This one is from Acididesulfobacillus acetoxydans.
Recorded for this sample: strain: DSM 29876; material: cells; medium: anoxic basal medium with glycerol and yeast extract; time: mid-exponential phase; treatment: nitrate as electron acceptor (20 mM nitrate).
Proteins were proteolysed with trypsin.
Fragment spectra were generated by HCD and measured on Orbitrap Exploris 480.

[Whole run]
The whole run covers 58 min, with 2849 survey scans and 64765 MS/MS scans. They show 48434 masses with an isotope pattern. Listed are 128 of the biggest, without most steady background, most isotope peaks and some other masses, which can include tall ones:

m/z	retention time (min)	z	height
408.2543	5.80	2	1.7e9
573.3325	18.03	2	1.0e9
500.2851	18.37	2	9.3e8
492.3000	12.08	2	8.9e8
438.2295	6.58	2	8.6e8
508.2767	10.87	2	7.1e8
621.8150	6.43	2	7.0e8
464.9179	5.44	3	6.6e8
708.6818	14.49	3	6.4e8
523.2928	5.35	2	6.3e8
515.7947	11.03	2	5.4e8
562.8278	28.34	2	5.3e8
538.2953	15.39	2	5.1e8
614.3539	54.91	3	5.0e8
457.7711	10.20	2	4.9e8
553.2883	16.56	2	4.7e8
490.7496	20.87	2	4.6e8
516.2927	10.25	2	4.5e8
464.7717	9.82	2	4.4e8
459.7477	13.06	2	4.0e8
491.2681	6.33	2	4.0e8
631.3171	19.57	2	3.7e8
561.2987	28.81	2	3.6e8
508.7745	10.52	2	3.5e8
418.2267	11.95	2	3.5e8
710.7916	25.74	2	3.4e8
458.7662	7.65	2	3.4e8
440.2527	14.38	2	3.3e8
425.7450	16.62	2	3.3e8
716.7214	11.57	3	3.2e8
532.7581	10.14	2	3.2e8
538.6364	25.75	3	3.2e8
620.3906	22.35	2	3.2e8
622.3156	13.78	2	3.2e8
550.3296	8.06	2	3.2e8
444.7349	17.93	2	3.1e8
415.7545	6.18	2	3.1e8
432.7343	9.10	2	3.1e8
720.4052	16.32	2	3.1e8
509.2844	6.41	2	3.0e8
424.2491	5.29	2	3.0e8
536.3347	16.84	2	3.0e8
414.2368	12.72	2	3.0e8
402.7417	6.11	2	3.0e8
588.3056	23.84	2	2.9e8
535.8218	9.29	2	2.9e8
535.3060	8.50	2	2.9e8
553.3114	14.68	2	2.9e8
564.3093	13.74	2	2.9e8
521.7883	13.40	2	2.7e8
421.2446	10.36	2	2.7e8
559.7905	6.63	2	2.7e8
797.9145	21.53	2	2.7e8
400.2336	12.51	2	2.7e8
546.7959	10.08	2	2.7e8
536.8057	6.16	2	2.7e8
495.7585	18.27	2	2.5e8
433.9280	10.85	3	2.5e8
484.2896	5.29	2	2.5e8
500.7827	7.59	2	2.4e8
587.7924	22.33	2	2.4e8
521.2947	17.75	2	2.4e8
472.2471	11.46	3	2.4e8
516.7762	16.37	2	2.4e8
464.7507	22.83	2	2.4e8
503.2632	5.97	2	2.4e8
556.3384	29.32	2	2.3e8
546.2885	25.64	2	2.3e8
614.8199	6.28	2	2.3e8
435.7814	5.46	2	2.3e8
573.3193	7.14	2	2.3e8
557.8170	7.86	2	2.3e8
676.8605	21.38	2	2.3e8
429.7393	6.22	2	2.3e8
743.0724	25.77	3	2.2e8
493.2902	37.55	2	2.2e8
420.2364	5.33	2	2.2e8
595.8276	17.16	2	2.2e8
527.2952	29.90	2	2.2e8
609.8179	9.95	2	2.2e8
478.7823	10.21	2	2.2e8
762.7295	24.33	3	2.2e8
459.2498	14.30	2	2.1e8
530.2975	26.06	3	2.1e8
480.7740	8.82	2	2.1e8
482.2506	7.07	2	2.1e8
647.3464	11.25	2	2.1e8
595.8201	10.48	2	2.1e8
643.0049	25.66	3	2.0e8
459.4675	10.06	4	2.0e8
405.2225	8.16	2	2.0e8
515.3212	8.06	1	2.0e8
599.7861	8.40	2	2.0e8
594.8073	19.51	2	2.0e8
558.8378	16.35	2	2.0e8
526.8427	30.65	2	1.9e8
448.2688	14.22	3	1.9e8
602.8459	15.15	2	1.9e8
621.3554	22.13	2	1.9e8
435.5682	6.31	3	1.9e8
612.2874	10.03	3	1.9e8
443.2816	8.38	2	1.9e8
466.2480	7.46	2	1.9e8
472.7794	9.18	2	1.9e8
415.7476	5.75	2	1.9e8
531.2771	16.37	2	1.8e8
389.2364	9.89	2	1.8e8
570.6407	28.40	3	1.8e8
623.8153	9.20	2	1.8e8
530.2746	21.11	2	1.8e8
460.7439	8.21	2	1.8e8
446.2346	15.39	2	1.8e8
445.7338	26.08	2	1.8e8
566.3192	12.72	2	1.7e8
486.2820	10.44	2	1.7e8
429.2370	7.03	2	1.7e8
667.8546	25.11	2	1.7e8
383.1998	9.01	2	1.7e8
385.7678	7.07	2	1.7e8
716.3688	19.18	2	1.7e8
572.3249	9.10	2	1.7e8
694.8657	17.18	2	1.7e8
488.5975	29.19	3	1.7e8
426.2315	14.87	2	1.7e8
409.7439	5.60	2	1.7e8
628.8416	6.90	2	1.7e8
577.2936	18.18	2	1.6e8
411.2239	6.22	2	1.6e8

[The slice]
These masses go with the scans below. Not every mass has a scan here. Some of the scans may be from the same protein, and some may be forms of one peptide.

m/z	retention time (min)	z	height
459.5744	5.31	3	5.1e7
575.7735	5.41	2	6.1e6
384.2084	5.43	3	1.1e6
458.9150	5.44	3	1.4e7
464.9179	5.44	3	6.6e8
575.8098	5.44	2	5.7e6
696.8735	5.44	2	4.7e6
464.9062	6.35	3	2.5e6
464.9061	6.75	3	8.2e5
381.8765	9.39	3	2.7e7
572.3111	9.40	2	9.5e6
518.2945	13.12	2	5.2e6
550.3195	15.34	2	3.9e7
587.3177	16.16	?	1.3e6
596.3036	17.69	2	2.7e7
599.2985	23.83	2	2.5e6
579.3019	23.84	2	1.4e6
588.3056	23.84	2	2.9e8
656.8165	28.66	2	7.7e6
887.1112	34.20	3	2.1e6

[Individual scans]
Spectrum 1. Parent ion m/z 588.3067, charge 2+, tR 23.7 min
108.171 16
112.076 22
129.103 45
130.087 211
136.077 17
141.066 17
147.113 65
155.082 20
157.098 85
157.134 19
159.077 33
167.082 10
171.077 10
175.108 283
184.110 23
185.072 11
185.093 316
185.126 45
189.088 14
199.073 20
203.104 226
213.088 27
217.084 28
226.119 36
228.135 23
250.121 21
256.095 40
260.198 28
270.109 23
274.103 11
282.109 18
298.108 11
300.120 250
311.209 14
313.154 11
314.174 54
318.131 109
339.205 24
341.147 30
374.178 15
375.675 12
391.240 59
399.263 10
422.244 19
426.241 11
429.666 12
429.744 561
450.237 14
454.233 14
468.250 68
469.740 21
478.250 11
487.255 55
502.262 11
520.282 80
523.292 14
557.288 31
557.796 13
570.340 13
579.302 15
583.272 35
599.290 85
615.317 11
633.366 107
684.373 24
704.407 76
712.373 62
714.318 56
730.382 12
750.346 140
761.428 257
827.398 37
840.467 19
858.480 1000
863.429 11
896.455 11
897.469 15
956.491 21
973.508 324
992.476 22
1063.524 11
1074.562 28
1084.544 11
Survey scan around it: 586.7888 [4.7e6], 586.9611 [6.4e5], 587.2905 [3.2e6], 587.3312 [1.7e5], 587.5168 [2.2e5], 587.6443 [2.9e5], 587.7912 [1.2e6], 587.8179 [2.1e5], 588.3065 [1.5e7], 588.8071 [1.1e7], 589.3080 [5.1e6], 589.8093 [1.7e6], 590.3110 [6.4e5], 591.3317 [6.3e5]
Peptide: TTDPGALEMLK, almost certain
Protein: Carbon monoxide dehydrogenase (DEACI_1305, A0A8S0WZ83)
Peak annotations:
147.113 → y1
260.198 → y2
391.240 → y3
520.282 → y4
633.366 → y5
704.407 → y6
761.428 → y7
858.480 → y8
429.744 → y8^2+
973.508 → y9
487.255 → y9^2+
1074.562 → y10
203.104 → b2
318.131 → b3
129.103 → y1-H2O
130.087 → y1-NH3
840.467 → y8-H2O
478.250 → y9-H2O^2+
185.093 → b2-H2O
300.120 → b3-H2O
175.108 → a2
579.302 → prec-H2O^2+
155.082 → int. PG
189.088 → int. TD-CO
199.073 → int. TD-H2O
213.088 → int. DP
217.084 → int. TD
226.119 → int. PGA
270.109 → int. DPG
314.174 → int. ALE
339.205 → int. PGAL
341.147 → int. DPGA
374.178 → int. LEM
468.250 → int. PGALE
599.290 → int. PGALEM

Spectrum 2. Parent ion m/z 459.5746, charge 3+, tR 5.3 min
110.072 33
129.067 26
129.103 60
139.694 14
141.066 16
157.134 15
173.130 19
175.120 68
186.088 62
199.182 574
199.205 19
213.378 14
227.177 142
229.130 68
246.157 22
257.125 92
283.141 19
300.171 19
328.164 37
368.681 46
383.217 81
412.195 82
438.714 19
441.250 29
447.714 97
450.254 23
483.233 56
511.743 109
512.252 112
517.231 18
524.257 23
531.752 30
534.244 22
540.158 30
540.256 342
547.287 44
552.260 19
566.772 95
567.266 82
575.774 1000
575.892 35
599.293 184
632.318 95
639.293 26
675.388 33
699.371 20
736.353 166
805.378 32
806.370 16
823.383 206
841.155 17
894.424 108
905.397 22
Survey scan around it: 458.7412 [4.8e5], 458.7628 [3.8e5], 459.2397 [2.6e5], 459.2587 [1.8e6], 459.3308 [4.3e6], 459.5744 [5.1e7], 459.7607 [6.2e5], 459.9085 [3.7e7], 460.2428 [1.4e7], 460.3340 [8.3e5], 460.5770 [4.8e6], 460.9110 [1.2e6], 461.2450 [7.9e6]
Peptide: LIAGGAASHSEHAR, almost certain
Protein: Carbon monoxide dehydrogenase (DEACI_1305, A0A8S0WZ83)
Peak annotations:
175.120 → y1
246.157 → y2
383.217 → y3
599.293 → y5
736.353 → y6
368.681 → y6^2+
823.383 → y7
412.195 → y7^2+
894.424 → y8
447.714 → y8^2+
483.233 → y9^2+
511.743 → y10^2+
540.256 → y11^2+
575.774 → y12^2+
632.318 → y13^2+
227.177 → b2
229.130 → y2-NH3
805.378 → y7-H2O
438.714 → y8-H2O^2+
566.772 → y12-H2O^2+
567.266 → y12-NH3^2+
199.182 → a2
129.067 → int. AG
186.088 → int. AGG
257.125 → int. AGGA
110.072 → imm H

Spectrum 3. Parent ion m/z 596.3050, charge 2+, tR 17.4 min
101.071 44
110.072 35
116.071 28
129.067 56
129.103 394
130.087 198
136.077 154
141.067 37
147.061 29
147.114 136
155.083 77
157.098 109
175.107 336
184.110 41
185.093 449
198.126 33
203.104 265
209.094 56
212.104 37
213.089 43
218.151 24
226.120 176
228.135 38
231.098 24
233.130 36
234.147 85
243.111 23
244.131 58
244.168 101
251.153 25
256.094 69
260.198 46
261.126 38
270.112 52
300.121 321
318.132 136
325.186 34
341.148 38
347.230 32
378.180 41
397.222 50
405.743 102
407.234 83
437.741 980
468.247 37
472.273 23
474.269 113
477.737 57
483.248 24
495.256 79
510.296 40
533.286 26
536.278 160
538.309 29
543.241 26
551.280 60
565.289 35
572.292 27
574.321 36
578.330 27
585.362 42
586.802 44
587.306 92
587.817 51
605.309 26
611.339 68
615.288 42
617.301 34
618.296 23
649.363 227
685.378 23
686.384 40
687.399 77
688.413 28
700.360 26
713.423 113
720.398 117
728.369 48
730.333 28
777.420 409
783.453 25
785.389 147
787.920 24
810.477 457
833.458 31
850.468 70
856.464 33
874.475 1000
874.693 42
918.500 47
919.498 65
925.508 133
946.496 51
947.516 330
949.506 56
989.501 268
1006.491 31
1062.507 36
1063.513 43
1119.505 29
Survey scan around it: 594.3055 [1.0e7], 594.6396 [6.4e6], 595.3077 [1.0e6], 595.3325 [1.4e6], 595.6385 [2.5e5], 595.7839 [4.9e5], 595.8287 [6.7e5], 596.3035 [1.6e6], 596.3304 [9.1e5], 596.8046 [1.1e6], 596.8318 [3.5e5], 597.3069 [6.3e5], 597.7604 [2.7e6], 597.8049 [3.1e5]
Compared with scan 1, this peptide measures about 16.00 Da heavier. Shared peaks include scan 1's b2, b3, y1 and y2. Moved by the same mass: that scan's y3 to 407.234, y4 to 536.278, y5 to 649.363, y6 to 720.398, y7 to 777.420.
Peptide: TTDPGALEM(+15.99)LK, almost certain
Protein: Carbon monoxide dehydrogenase (DEACI_1305, A0A8S0WZ83)
Peak annotations:
147.114 → y1
260.198 → y2
407.234 → y3
536.278 → y4
649.363 → y5
325.186 → y5^2+
720.398 → y6
777.420 → y7
874.475 → y8
437.741 → y8^2+
989.501 → y9
495.256 → y9^2+
203.104 → b2
318.132 → b3
543.241 → b6
129.103 → y1-H2O
130.087 → y1-NH3
585.362 → y5-CH4SO
713.423 → y7-CH4SO
810.477 → y8-CH4SO
856.464 → y8-H2O
405.743 → y8-CH4SO^2+
925.508 → y9-CH4SO
185.093 → b2-H2O
300.121 → b3-H2O
175.107 → a2
101.071 → int. GA-CO
129.067 → int. GA
155.083 → int. PG
213.089 → int. DP
226.120 → int. PGA
261.126 → int. M(+15.99)L
270.112 → int. DPG
341.148 → int. DPGA
468.247 → int. PGALE
615.288 → int. PGALEM(+15.99)

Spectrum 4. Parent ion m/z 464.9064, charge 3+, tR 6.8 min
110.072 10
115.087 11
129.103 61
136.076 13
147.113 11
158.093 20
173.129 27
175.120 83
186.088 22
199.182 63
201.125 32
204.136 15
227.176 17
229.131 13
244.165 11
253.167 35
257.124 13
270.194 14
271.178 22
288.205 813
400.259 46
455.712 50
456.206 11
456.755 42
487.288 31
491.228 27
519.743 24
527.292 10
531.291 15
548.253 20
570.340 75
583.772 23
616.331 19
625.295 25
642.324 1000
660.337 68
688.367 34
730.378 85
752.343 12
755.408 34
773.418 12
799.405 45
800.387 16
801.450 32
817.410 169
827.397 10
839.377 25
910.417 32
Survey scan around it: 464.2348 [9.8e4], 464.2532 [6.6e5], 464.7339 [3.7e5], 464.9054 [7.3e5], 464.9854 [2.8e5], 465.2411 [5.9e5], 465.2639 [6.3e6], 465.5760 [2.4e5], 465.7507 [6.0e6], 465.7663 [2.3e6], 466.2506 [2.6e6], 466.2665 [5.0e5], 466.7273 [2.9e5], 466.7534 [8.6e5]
Peptide: LIAGGAASH(+15.99)SEHAR, less likely or LIAGGAASHSEH(+15.99)AR, less likely
The doubt is over which residue is modified.
Protein: Carbon monoxide dehydrogenase (DEACI_1305, A0A8S0WZ83), if the peptide is right
Peak annotations for the first candidate:
175.120 → y1
752.343 → y6
839.377 → y7
910.417 → y8
455.712 → y8^2+
491.228 → y9^2+
519.743 → y10^2+
548.253 → y11^2+
583.772 → y12^2+
227.176 → b2
158.093 → y1-NH3
229.131 → y2-NH3
199.182 → a2
110.072 → imm H

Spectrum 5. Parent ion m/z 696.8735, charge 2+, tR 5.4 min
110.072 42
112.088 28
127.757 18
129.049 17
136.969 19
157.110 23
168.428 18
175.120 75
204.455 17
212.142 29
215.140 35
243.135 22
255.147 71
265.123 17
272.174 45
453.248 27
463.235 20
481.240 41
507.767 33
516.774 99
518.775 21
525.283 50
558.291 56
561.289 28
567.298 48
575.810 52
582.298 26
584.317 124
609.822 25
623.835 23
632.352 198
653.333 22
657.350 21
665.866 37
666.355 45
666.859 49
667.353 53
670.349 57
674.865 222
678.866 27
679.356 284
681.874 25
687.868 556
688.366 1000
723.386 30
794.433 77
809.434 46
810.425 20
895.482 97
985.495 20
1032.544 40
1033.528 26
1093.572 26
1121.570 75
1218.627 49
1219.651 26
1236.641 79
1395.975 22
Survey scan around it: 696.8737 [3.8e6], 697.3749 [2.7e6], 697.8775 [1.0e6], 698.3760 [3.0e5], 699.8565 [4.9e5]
Peptide: ELTHTARPSGAPR, almost certain
Protein: Carbon monoxide dehydrogenase (DEACI_1305, A0A8S0WZ83)
Peak annotations:
175.120 → y1
272.174 → y2
584.317 → y6
525.283 → y10^2+
575.810 → y11^2+
632.352 → y12^2+
243.135 → b2
481.240 → b4
582.298 → b5
653.333 → b6
809.434 → b7
1121.570 → b11
561.289 → b11^2+
1218.627 → b12
609.822 → b12^2+
157.110 → y1-H2O
255.147 → y2-NH3
567.298 → y6-NH3
723.386 → y7-NH3
794.433 → y8-NH3
895.482 → y9-NH3
1032.544 → y10-NH3
623.835 → y12-NH3^2+
463.235 → b4-H2O
516.774 → b10-H2O^2+
215.140 → a2
453.248 → a4
1093.572 → a11
687.868 → prec-H2O^2+
688.366 → prec-NH3^2+
110.072 → imm H
112.088 → imm R-NH3

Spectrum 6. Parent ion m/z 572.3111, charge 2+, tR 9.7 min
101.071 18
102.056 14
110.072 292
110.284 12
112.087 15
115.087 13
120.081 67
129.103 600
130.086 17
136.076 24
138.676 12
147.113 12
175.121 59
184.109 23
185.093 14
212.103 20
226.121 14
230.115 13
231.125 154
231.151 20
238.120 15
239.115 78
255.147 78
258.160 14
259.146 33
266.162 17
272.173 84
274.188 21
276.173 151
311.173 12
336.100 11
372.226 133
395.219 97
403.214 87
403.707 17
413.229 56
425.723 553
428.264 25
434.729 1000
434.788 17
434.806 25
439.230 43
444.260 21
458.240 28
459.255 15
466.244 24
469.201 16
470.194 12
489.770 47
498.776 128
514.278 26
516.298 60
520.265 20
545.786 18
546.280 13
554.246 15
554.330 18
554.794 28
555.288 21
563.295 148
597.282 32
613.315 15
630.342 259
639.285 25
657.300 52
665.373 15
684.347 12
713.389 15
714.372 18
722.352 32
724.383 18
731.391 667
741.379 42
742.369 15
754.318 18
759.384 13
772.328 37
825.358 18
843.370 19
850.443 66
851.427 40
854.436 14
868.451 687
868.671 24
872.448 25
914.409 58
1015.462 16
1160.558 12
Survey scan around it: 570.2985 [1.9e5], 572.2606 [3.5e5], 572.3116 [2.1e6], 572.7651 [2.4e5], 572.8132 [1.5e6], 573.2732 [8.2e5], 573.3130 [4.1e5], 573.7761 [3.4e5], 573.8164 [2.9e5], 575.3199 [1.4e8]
Peptide: FKHTNIMPR, almost certain
Protein: Carbon monoxide dehydrogenase (DEACI_1305, A0A8S0WZ83)
Peak annotations:
175.121 → y1
272.173 → y2
403.214 → y3
516.298 → y4
630.342 → y5
731.391 → y6
868.451 → y7
434.729 → y7^2+
498.776 → y8^2+
276.173 → b2
413.229 → b3
514.278 → b4
872.448 → b7
255.147 → y2-NH3
613.315 → y5-NH3
850.443 → y7-H2O
851.427 → y7-NH3
425.723 → y7-H2O^2+
489.770 → y8-H2O^2+
258.160 → b2-H2O
259.146 → b2-NH3
395.219 → b3-H2O
724.383 → b6-NH3
854.436 → b7-H2O
239.115 → int. HT
266.162 → int. KH
466.244 → int. HTNI
110.072 → imm H
112.087 → imm R-NH3
120.081 → imm F

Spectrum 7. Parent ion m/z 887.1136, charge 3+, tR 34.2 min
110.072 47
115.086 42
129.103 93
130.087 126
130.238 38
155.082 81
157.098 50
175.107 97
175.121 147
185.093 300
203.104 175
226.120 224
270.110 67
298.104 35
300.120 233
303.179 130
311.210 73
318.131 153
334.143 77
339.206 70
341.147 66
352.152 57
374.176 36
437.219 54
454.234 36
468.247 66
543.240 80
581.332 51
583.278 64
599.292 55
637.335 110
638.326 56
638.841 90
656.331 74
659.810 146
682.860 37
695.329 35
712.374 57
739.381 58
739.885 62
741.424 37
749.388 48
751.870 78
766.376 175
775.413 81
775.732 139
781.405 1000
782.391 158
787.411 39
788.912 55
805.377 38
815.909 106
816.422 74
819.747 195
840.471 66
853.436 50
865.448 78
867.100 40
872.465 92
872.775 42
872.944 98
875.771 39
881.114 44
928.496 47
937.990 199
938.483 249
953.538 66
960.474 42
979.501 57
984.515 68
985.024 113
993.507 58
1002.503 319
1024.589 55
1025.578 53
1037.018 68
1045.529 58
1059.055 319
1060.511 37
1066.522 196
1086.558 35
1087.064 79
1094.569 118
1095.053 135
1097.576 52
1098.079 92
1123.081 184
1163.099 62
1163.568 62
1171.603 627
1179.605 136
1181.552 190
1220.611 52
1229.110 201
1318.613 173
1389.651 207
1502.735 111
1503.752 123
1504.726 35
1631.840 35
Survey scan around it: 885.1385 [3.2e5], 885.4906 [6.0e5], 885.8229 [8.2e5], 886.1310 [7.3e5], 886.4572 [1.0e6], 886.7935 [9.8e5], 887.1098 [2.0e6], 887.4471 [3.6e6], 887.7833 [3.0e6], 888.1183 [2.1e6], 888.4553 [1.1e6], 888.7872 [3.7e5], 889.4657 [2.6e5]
Compared with scan 1, the neutral mass is about 1483.72 Da heavier. Shared peaks include scan 1's b2 and b3. Shifted by that mass, divided by the ion's charge: scan 1's y8^2+ to 1171.603 (y21^2+ here), y9^2+ to 1229.110 (y22^2+ here).
Peptide: TTDPGALEMLKIAHDSNVETVFDR, almost certain
Protein: Carbon monoxide dehydrogenase (DEACI_1305, A0A8S0WZ83)
Peak annotations:
175.121 → y1
437.219 → y3
637.335 → y5
766.376 → y6
865.448 → y7
979.501 → y8
1066.522 → y9
1181.552 → y10
1318.613 → y11
659.810 → y11^2+
1389.651 → y12
695.329 → y12^2+
1502.735 → y13
751.870 → y13^2+
815.909 → y14^2+
872.465 → y15^2+
937.990 → y16^2+
1002.503 → y17^2+
1059.055 → y18^2+
1094.569 → y19^2+
1123.081 → y20^2+
1171.603 → y21^2+
781.405 → y21^3+
1229.110 → y22^2+
819.747 → y22^3+
203.104 → b2
318.131 → b3
543.240 → b6
656.331 → b7
739.885 → b14^2+
993.507 → y17-H2O^2+
1163.099 → y21-NH3^2+
1220.611 → y22-NH3^2+
185.093 → b2-H2O
300.120 → b3-H2O
638.326 → b7-H2O
938.483 → b18-H2O^2+
175.107 → a2
881.114 → prec-H2O^3+
155.082 → int. PG
226.120 → int. PGA
270.110 → int. DPG
339.206 → int. PGAL
341.147 → int. DPGA
374.176 → int. LEM
468.247 → int. PGALE
599.292 → int. PGALEM
110.072 → imm H

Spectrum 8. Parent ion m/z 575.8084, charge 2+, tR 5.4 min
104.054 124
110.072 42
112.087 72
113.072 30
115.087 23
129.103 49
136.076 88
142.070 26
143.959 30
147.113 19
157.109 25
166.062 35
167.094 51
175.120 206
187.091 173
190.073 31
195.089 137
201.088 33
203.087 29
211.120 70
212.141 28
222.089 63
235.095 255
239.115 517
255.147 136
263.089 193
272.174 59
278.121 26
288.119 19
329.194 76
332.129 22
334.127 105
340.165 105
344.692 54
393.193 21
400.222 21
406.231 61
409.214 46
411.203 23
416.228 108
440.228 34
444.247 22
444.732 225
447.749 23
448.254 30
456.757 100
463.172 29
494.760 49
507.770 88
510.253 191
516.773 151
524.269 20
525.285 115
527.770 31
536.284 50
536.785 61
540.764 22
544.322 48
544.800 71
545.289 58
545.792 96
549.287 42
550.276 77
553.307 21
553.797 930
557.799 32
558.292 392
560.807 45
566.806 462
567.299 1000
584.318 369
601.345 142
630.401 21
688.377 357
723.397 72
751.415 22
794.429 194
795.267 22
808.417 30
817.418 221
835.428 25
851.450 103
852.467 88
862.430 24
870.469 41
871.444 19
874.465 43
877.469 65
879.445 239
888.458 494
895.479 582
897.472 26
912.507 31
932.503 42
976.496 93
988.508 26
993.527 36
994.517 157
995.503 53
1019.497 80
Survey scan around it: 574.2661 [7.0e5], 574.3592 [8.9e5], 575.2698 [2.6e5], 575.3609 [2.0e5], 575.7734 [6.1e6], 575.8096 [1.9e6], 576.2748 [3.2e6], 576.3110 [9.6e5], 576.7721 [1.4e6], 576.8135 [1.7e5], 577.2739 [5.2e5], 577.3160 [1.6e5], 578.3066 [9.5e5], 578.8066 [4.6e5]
Compared with scan 5, this peptide measures about 242.13 Da lighter. The two peak together, so the shorter may have broken off the longer in the ion source. Shared peaks include scan 5's y1, y2, y6 and y10^2+. Moved by the same mass: that scan's b4 to 239.115 (b2 here), b5 to 340.165 (b3 here), b6 to 411.203 (b4 here), b7 to 567.299 (b5 here), b11 to 879.445 (b9 here).
Peptide: THTARPSGAPR, almost certain
Protein: Carbon monoxide dehydrogenase (DEACI_1305, A0A8S0WZ83)
Peak annotations:
175.120 → y1
272.174 → y2
584.318 → y6
406.231 → y8^2+
912.507 → y9
456.757 → y9^2+
525.285 → y10^2+
239.115 → b2
340.165 → b3
411.203 → b4
567.299 → b5
808.417 → b8
879.445 → b9
440.228 → b9^2+
976.496 → b10
157.109 → y1-H2O
255.147 → y2-NH3
723.397 → y7-NH3
794.429 → y8-NH3
895.479 → y9-NH3
447.749 → y9-H2O^2+
516.773 → y10-NH3^2+
393.193 → b4-H2O
549.287 → b5-H2O
550.276 → b5-NH3
862.430 → b9-NH3
211.120 → a2
851.450 → a9
566.806 → prec-H2O^2+
329.194 → int. TAR
110.072 → imm H
112.087 → imm R-NH3

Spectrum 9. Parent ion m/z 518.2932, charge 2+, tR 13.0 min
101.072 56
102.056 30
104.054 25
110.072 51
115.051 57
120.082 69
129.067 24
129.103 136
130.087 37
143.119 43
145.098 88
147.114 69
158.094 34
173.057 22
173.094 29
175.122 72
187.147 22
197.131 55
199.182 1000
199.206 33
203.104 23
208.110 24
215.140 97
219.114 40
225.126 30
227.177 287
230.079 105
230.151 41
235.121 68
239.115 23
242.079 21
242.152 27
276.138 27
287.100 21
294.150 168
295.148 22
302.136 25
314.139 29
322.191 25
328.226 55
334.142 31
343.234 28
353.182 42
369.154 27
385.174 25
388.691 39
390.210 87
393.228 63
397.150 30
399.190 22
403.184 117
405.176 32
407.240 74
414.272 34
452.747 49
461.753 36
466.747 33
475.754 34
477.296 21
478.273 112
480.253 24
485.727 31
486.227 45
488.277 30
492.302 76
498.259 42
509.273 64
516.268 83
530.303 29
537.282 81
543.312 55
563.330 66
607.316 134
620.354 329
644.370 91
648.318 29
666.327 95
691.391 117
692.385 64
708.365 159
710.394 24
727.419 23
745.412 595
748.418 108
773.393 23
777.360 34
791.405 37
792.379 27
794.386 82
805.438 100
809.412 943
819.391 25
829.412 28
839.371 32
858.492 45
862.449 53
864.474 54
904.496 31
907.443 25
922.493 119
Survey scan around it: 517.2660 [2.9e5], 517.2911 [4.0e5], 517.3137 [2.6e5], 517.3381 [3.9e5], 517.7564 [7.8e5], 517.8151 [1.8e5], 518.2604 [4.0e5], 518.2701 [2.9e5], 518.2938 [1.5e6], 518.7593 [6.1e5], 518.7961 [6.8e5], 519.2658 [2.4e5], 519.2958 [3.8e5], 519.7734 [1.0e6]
Peptide: IITTEAIM(+15.99)K, almost certain
Protein: Carbon monoxide dehydrogenase (DEACI_1305, A0A8S0WZ83)
Peak annotations:
147.114 → y1
294.150 → y2
407.240 → y3
478.273 → y4
607.316 → y5
708.365 → y6
809.412 → y7
922.493 → y8
461.753 → y8^2+
227.177 → b2
328.226 → b3
129.103 → y1-H2O
130.087 → y1-NH3
230.151 → y2-CH4SO
276.138 → y2-H2O
343.234 → y3-CH4SO
390.210 → y3-NH3
414.272 → y4-CH4SO
644.370 → y6-CH4SO
745.412 → y7-CH4SO
791.405 → y7-H2O
904.496 → y8-H2O
452.747 → y8-H2O^2+
199.182 → a2
187.147 → int. IT-CO
197.131 → int. IT-H2O
203.104 → int. TT
215.140 → int. IT
302.136 → int. TEA
403.184 → int. TTEA
102.056 → imm E
104.054 → imm M
Likely co-fragmented peptide: GGDGGAGAVAFR (2+), giving b2 115.051, b3 230.079, b4 287.100, y2 322.191, y3 393.228, y5 563.330, y6 620.354, y7 691.391, y8 748.418, y9 805.438

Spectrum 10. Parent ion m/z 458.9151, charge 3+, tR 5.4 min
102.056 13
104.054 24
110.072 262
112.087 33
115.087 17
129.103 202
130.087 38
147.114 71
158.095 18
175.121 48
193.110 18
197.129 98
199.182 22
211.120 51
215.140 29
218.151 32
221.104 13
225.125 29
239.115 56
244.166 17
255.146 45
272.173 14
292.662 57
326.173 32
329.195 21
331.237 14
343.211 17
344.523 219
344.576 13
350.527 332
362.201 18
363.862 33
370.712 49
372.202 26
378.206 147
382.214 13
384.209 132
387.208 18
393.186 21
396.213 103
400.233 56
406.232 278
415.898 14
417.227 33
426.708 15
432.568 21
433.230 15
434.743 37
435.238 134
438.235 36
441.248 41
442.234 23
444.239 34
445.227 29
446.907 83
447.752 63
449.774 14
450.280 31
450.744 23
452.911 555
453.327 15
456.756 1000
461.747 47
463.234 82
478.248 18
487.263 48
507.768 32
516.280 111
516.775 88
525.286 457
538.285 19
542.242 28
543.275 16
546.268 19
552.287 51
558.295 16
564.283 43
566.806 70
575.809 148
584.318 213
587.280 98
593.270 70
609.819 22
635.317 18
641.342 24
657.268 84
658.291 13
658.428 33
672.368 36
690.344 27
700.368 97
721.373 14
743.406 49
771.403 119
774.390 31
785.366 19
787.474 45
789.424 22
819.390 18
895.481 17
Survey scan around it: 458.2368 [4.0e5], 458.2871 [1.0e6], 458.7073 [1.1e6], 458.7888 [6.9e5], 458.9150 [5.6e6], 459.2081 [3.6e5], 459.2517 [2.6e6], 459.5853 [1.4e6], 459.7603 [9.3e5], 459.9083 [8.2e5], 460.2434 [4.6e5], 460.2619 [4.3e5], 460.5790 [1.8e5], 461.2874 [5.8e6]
Against scan 5, this peptide measures about 18.01 Da lighter. Shared peaks include scan 5's y1, y2, y6, y10^2+ and y11^2+. Shifted by that mass, divided by the ion's charge: scan 5's b2 to 225.125, b4 to 463.234, b5 to 564.283, b6 to 635.317, b11^2+ to 552.287.
Peptide: (-18.01)-ELTHTARPSGAPR, more likely than not
Protein: Carbon monoxide dehydrogenase (DEACI_1305, A0A8S0WZ83), if the peptide is right
Peak annotations:
175.121 → y1
272.173 → y2
343.211 → y3
400.233 → y4
487.263 → y5
584.318 → y6
292.662 → y6^2+
370.712 → y7^2+
406.232 → y8^2+
456.756 → y9^2+
525.286 → y10^2+
350.527 → y10^3+
575.809 → y11^2+
384.209 → y11^3+
225.125 → b2
326.173 → b3
463.234 → b4
564.283 → b5
635.317 → b6
396.213 → b7^2+
552.287 → b11^2+
158.095 → y1-NH3
255.146 → y2-NH3
362.201 → y7-NH3^2+
895.481 → y9-NH3
447.752 → y9-H2O^2+
516.280 → y10-H2O^2+
516.775 → y10-NH3^2+
566.806 → y11-H2O^2+
445.227 → b4-H2O
546.268 → b5-H2O
774.390 → b7-NH3
387.208 → b7-H2O^2+
543.275 → b11-H2O^2+
197.129 → a2
435.238 → a4
452.911 → prec-H2O^3+
211.120 → int. TH-CO
215.140 → int. LT
221.104 → int. TH-H2O
239.115 → int. TH
329.195 → int. TAR
102.056 → imm E
110.072 → imm H
112.087 → imm R-NH3

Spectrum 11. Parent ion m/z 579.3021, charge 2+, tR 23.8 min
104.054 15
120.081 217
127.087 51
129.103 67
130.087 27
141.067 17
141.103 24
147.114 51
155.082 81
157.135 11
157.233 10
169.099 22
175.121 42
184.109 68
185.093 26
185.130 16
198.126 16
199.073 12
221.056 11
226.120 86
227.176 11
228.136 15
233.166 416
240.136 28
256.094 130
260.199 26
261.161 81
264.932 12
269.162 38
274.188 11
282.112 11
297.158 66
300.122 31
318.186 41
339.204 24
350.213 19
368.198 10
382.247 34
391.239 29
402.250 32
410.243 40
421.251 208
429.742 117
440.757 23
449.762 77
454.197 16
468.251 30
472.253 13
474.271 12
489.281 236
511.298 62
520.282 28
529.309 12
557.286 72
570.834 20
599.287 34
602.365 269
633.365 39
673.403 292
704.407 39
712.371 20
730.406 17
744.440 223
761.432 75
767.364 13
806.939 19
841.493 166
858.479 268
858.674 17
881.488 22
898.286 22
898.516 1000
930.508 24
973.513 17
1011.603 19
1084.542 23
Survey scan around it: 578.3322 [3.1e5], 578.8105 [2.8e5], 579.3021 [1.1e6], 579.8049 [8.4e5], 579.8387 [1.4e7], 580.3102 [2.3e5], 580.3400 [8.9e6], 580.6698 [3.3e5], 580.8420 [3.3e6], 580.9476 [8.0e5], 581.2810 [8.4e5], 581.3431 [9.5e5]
Peptide: T(-18.01)TDPGALEMLK, about even or TT(-18.01)DPGALEMLK, about even
The doubt is over which residue is modified.
Protein: Carbon monoxide dehydrogenase (DEACI_1305, A0A8S0WZ83)
Peak annotations for the first candidate:
147.114 → y1
260.199 → y2
391.239 → y3
520.282 → y4
633.365 → y5
704.407 → y6
761.432 → y7
858.479 → y8
429.742 → y8^2+
973.513 → y9
185.093 → b2
300.122 → b3
454.197 → b5
767.364 → b8
129.103 → y1-H2O
130.087 → y1-NH3
282.112 → b3-H2O
104.054 → imm M

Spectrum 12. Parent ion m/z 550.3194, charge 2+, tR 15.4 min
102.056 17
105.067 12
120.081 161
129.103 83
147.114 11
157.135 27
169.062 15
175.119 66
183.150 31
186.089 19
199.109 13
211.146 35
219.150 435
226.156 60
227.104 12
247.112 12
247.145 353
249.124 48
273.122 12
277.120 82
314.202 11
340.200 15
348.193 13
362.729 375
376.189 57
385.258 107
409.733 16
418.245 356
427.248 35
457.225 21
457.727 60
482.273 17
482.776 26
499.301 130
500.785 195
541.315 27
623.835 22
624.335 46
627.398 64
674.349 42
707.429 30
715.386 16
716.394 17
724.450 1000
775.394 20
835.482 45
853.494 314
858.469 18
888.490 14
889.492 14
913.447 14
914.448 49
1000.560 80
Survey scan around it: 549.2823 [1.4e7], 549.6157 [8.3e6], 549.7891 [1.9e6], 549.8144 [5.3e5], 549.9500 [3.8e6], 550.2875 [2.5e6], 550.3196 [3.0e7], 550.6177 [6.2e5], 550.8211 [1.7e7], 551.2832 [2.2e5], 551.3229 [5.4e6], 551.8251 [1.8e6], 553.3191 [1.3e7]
Peptide: VFEPKNPLR, almost certain
Protein: Carbon monoxide dehydrogenase (DEACI_1305, A0A8S0WZ83)
Peak annotations:
175.119 → y1
385.258 → y3
499.301 → y4
627.398 → y5
314.202 → y5^2+
724.450 → y6
362.729 → y6^2+
853.494 → y7
427.248 → y7^2+
1000.560 → y8
500.785 → y8^2+
247.145 → b2
376.189 → b3
715.386 → b6
482.273 → y4-NH3
707.429 → y6-NH3
835.482 → y7-H2O
418.245 → y7-H2O^2+
219.150 → a2
348.193 → a3
541.315 → prec-H2O^2+
183.150 → int. PL-CO
199.109 → int. EP-CO
211.146 → int. PL
226.156 → int. PK
227.104 → int. EP
249.124 → int. FE-CO
277.120 → int. FE
340.200 → int. PKN
102.056 → imm E
120.081 → imm F

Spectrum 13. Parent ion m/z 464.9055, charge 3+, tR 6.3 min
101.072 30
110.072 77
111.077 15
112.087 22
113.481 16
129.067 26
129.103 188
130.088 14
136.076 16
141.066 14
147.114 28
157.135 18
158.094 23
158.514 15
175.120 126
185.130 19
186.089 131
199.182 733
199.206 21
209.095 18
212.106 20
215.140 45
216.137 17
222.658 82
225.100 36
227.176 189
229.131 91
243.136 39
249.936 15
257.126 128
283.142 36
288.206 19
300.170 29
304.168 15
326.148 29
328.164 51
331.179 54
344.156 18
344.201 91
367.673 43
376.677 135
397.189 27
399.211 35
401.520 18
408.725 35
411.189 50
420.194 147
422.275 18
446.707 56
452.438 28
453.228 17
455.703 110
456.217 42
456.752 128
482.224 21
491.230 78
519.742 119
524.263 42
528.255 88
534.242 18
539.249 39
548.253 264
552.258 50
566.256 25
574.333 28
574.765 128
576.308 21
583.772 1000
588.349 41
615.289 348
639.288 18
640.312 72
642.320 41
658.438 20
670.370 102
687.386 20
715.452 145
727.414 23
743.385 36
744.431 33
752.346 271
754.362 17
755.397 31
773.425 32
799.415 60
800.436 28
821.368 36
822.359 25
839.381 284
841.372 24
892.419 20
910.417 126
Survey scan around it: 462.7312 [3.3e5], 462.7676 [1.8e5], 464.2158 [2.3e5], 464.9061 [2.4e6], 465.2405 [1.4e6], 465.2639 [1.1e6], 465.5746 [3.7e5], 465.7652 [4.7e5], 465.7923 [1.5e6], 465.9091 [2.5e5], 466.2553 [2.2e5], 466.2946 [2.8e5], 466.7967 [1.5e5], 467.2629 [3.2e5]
Compared with scan 2, the neutral mass is about 15.99 Da heavier. The peaks in common include scan 2's b2 and y1. Shifted by that mass, divided by the ion's charge: that scan's y3 to 399.211, y5 to 615.289, y6 to 752.346, y6^2+ to 376.677, y7 to 839.381.
Peptide: LIAGGAASHSEH(+15.99)AR, more likely than not
Protein: Carbon monoxide dehydrogenase (DEACI_1305, A0A8S0WZ83), if the peptide is right
Peak annotations:
175.120 → y1
399.211 → y3
528.255 → y4
615.289 → y5
752.346 → y6
376.677 → y6^2+
839.381 → y7
420.194 → y7^2+
910.417 → y8
491.230 → y9^2+
519.742 → y10^2+
548.253 → y11^2+
583.772 → y12^2+
640.312 → y13^2+
227.176 → b2
158.094 → y1-NH3
229.131 → y2-NH3
367.673 → y6-H2O^2+
821.368 → y7-H2O
822.359 → y7-NH3
411.189 → y7-H2O^2+
446.707 → y8-H2O^2+
482.224 → y9-H2O^2+
539.249 → y11-H2O^2+
574.765 → y12-H2O^2+
199.182 → a2
101.072 → int. AG-CO
129.067 → int. AG
157.135 → int. IA-CO
185.130 → int. IA
186.089 → int. AGG
225.100 → int. SH
257.126 → int. AGGA
110.072 → imm H
112.087 → imm R-NH3

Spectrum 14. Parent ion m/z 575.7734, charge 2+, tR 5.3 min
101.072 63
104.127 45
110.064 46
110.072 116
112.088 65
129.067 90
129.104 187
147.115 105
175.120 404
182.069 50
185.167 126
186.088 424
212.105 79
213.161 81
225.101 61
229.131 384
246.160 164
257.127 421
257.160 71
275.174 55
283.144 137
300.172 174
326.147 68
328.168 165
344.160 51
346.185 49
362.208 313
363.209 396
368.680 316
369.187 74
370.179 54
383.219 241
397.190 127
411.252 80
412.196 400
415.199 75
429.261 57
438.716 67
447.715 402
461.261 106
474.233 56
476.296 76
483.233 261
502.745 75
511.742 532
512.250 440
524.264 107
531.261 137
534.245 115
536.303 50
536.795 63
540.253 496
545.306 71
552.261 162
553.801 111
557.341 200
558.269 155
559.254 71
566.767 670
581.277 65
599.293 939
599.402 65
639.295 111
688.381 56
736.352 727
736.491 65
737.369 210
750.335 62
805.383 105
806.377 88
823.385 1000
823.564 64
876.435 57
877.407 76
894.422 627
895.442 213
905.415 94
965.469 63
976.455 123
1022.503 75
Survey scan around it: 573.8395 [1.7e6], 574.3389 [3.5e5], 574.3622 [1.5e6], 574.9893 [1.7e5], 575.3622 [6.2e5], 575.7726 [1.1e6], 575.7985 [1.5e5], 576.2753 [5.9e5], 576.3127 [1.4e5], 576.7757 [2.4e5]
Compared with scan 2, the neutral mass is about 226.17 Da lighter. The peaks in common include scan 2's y6^2+, y7, y7^2+, y8, y8^2+, y9^2+, y10^2+ and y11^2+.
Peptide: AGGAASHSEHAR, almost certain
Protein: Carbon monoxide dehydrogenase (DEACI_1305, A0A8S0WZ83)
Peak annotations:
175.120 → y1
246.160 → y2
383.219 → y3
512.250 → y4
599.293 → y5
736.352 → y6
368.680 → y6^2+
823.385 → y7
412.196 → y7^2+
894.422 → y8
447.715 → y8^2+
965.469 → y9
483.233 → y9^2+
1022.503 → y10
511.742 → y10^2+
540.253 → y11^2+
129.067 → b2
186.088 → b3
257.127 → b4
328.168 → b5
415.199 → b6
552.261 → b7
639.295 → b8
229.131 → y2-NH3
581.277 → y5-H2O
805.383 → y7-H2O
877.407 → y8-NH3
438.716 → y8-H2O^2+
474.233 → y9-H2O^2+
502.745 → y10-H2O^2+
397.190 → b6-H2O
534.245 → b7-H2O
750.335 → b9-H2O
101.072 → a2
524.264 → a7
566.767 → prec-H2O^2+
225.101 → int. SH
110.072 → imm H
112.088 → imm R-NH3

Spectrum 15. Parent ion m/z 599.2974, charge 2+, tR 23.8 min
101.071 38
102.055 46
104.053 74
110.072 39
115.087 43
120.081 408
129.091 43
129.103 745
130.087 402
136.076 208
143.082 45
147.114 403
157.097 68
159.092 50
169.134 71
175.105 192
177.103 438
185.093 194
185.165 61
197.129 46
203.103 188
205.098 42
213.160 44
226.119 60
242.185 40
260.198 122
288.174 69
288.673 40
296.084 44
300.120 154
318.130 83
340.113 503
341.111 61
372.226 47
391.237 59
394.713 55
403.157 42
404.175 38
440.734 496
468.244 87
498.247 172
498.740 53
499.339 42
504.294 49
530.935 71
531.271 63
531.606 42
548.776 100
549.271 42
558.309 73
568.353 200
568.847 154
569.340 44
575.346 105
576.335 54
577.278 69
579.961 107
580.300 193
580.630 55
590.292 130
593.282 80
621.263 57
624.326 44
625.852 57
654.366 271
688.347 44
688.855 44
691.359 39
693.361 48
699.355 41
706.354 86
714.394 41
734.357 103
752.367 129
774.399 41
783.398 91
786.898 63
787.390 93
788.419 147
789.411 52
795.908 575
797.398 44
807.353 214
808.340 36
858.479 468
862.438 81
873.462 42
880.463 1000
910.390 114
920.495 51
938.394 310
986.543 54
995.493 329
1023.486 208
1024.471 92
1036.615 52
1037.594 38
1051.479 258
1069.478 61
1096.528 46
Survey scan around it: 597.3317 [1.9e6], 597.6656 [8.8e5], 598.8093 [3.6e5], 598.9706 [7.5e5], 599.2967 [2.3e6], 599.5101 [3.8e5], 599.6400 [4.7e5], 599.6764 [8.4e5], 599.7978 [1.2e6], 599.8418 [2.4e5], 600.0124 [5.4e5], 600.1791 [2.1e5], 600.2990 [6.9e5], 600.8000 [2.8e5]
Against scan 1, the neutral mass is about 21.98 Da heavier. Shared peaks include scan 1's b2, b3, y1, y2 and y3. Moved by the same mass, divided by the ion's charge: scan 1's y8 to 880.463, y8^2+ to 440.734, y9 to 995.493, y9^2+ to 498.247, y10 to 1096.528.
Peptide: TTDPGALEMLK and a sodium ion in place of a proton (+21.982 Da), position not fixed by the fragments, highly likely
Protein: Carbon monoxide dehydrogenase (DEACI_1305, A0A8S0WZ83)
Peak annotations:
147.114 → y1
260.198 → y2
391.237 → y3
880.463 → y8
440.734 → y8^2+
995.493 → y9
498.247 → y9^2+
1096.528 → y10
548.776 → y10^2+
203.103 → b2
318.130 → b3
807.353 → b8
938.394 → b9
1051.479 → b10
129.103 → y1-H2O
130.087 → y1-NH3
242.185 → y2-H2O
185.093 → b2-H2O
300.120 → b3-H2O
1023.486 → a10
590.292 → prec-H2O^2+
226.119 → int. PGA
104.053 → imm M

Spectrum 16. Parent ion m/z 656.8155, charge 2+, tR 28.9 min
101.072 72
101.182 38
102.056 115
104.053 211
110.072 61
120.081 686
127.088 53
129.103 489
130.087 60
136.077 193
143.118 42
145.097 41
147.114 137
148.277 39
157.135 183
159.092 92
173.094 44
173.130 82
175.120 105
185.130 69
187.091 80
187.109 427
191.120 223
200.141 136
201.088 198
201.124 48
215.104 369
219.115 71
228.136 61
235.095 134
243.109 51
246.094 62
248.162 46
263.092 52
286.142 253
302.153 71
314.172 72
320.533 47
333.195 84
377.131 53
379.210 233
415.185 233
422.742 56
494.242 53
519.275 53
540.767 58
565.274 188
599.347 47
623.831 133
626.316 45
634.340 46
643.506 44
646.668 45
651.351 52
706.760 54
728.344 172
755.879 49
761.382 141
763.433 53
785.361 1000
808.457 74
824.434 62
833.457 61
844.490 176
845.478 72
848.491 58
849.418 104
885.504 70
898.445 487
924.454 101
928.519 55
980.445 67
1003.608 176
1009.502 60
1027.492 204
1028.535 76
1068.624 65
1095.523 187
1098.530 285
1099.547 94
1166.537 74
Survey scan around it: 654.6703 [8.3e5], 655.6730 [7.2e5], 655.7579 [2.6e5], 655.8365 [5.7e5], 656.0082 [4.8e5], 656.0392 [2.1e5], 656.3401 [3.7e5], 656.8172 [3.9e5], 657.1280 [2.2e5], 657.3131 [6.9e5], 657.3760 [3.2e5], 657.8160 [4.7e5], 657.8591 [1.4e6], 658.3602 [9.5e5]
Peptide: DVAELGYADFGR, almost certain
Protein: Carbon monoxide dehydrogenase (DEACI_1305, A0A8S0WZ83)
Peak annotations:
175.120 → y1
379.210 → y3
494.242 → y4
565.274 → y5
728.344 → y6
785.361 → y7
898.445 → y8
1027.492 → y9
1098.530 → y10
215.104 → b2
286.142 → b3
415.185 → b4
540.767 → y10-H2O^2+
187.109 → a2
173.094 → int. AE-CO
201.088 → int. AE
314.172 → int. AEL
102.056 → imm E
120.081 → imm F
136.077 → imm Y

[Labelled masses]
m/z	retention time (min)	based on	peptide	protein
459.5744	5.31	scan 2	LIAGGAASHSEHAR	Carbon monoxide dehydrogenase (A0A8S0WZ83)
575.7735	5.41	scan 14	AGGAASHSEHAR	Carbon monoxide dehydrogenase (A0A8S0WZ83)
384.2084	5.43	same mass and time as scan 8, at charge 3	THTARPSGAPR	Carbon monoxide dehydrogenase (A0A8S0WZ83)
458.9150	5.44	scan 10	(-18.01)-ELTHTARPSGAPR (uncertain)	Carbon monoxide dehydrogenase (A0A8S0WZ83), if the peptide is right
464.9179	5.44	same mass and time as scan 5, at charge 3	ELTHTARPSGAPR	Carbon monoxide dehydrogenase (A0A8S0WZ83)
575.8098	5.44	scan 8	THTARPSGAPR	Carbon monoxide dehydrogenase (A0A8S0WZ83)
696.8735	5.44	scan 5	ELTHTARPSGAPR	Carbon monoxide dehydrogenase (A0A8S0WZ83)
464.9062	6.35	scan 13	LIAGGAASHSEH(+15.99)AR (uncertain)	Carbon monoxide dehydrogenase (A0A8S0WZ83), if the peptide is right
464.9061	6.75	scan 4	LIAGGAASH(+15.99)SEHAR (only a guess)	Carbon monoxide dehydrogenase (A0A8S0WZ83), if the peptide is right
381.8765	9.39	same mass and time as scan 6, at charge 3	FKHTNIMPR	Carbon monoxide dehydrogenase (A0A8S0WZ83)
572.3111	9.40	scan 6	FKHTNIMPR	Carbon monoxide dehydrogenase (A0A8S0WZ83)
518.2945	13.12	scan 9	IITTEAIM(+15.99)K	Carbon monoxide dehydrogenase (A0A8S0WZ83)
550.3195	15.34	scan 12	VFEPKNPLR	Carbon monoxide dehydrogenase (A0A8S0WZ83)
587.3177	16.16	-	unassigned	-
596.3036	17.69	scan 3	TTDPGALEM(+15.99)LK	Carbon monoxide dehydrogenase (A0A8S0WZ83)
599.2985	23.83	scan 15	TTDPGALEMLK, carrying a sodium ion in place of a proton (+21.982 Da) at an undetermined site	Carbon monoxide dehydrogenase (A0A8S0WZ83)
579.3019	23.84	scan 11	T(-18.01)TDPGALEMLK (site uncertain)	Carbon monoxide dehydrogenase (A0A8S0WZ83)
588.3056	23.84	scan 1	TTDPGALEMLK	Carbon monoxide dehydrogenase (A0A8S0WZ83)
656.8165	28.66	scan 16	DVAELGYADFGR	Carbon monoxide dehydrogenase (A0A8S0WZ83)
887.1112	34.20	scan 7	TTDPGALEMLKIAHDSNVETVFDR	Carbon monoxide dehydrogenase (A0A8S0WZ83)

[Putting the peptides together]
- Scans 1, 2, 3, 5, 6, 7, 8, 9, 11, 12, 14, 15 and 16: 10 peptides of Carbon monoxide dehydrogenase (DEACI_1305, A0A8S0WZ83). These scans cover residues 6-51, 105-118, 165-176, 197-205 and 370-378 of its 672 residues. Scans 4, 10 and 13 may belong here too.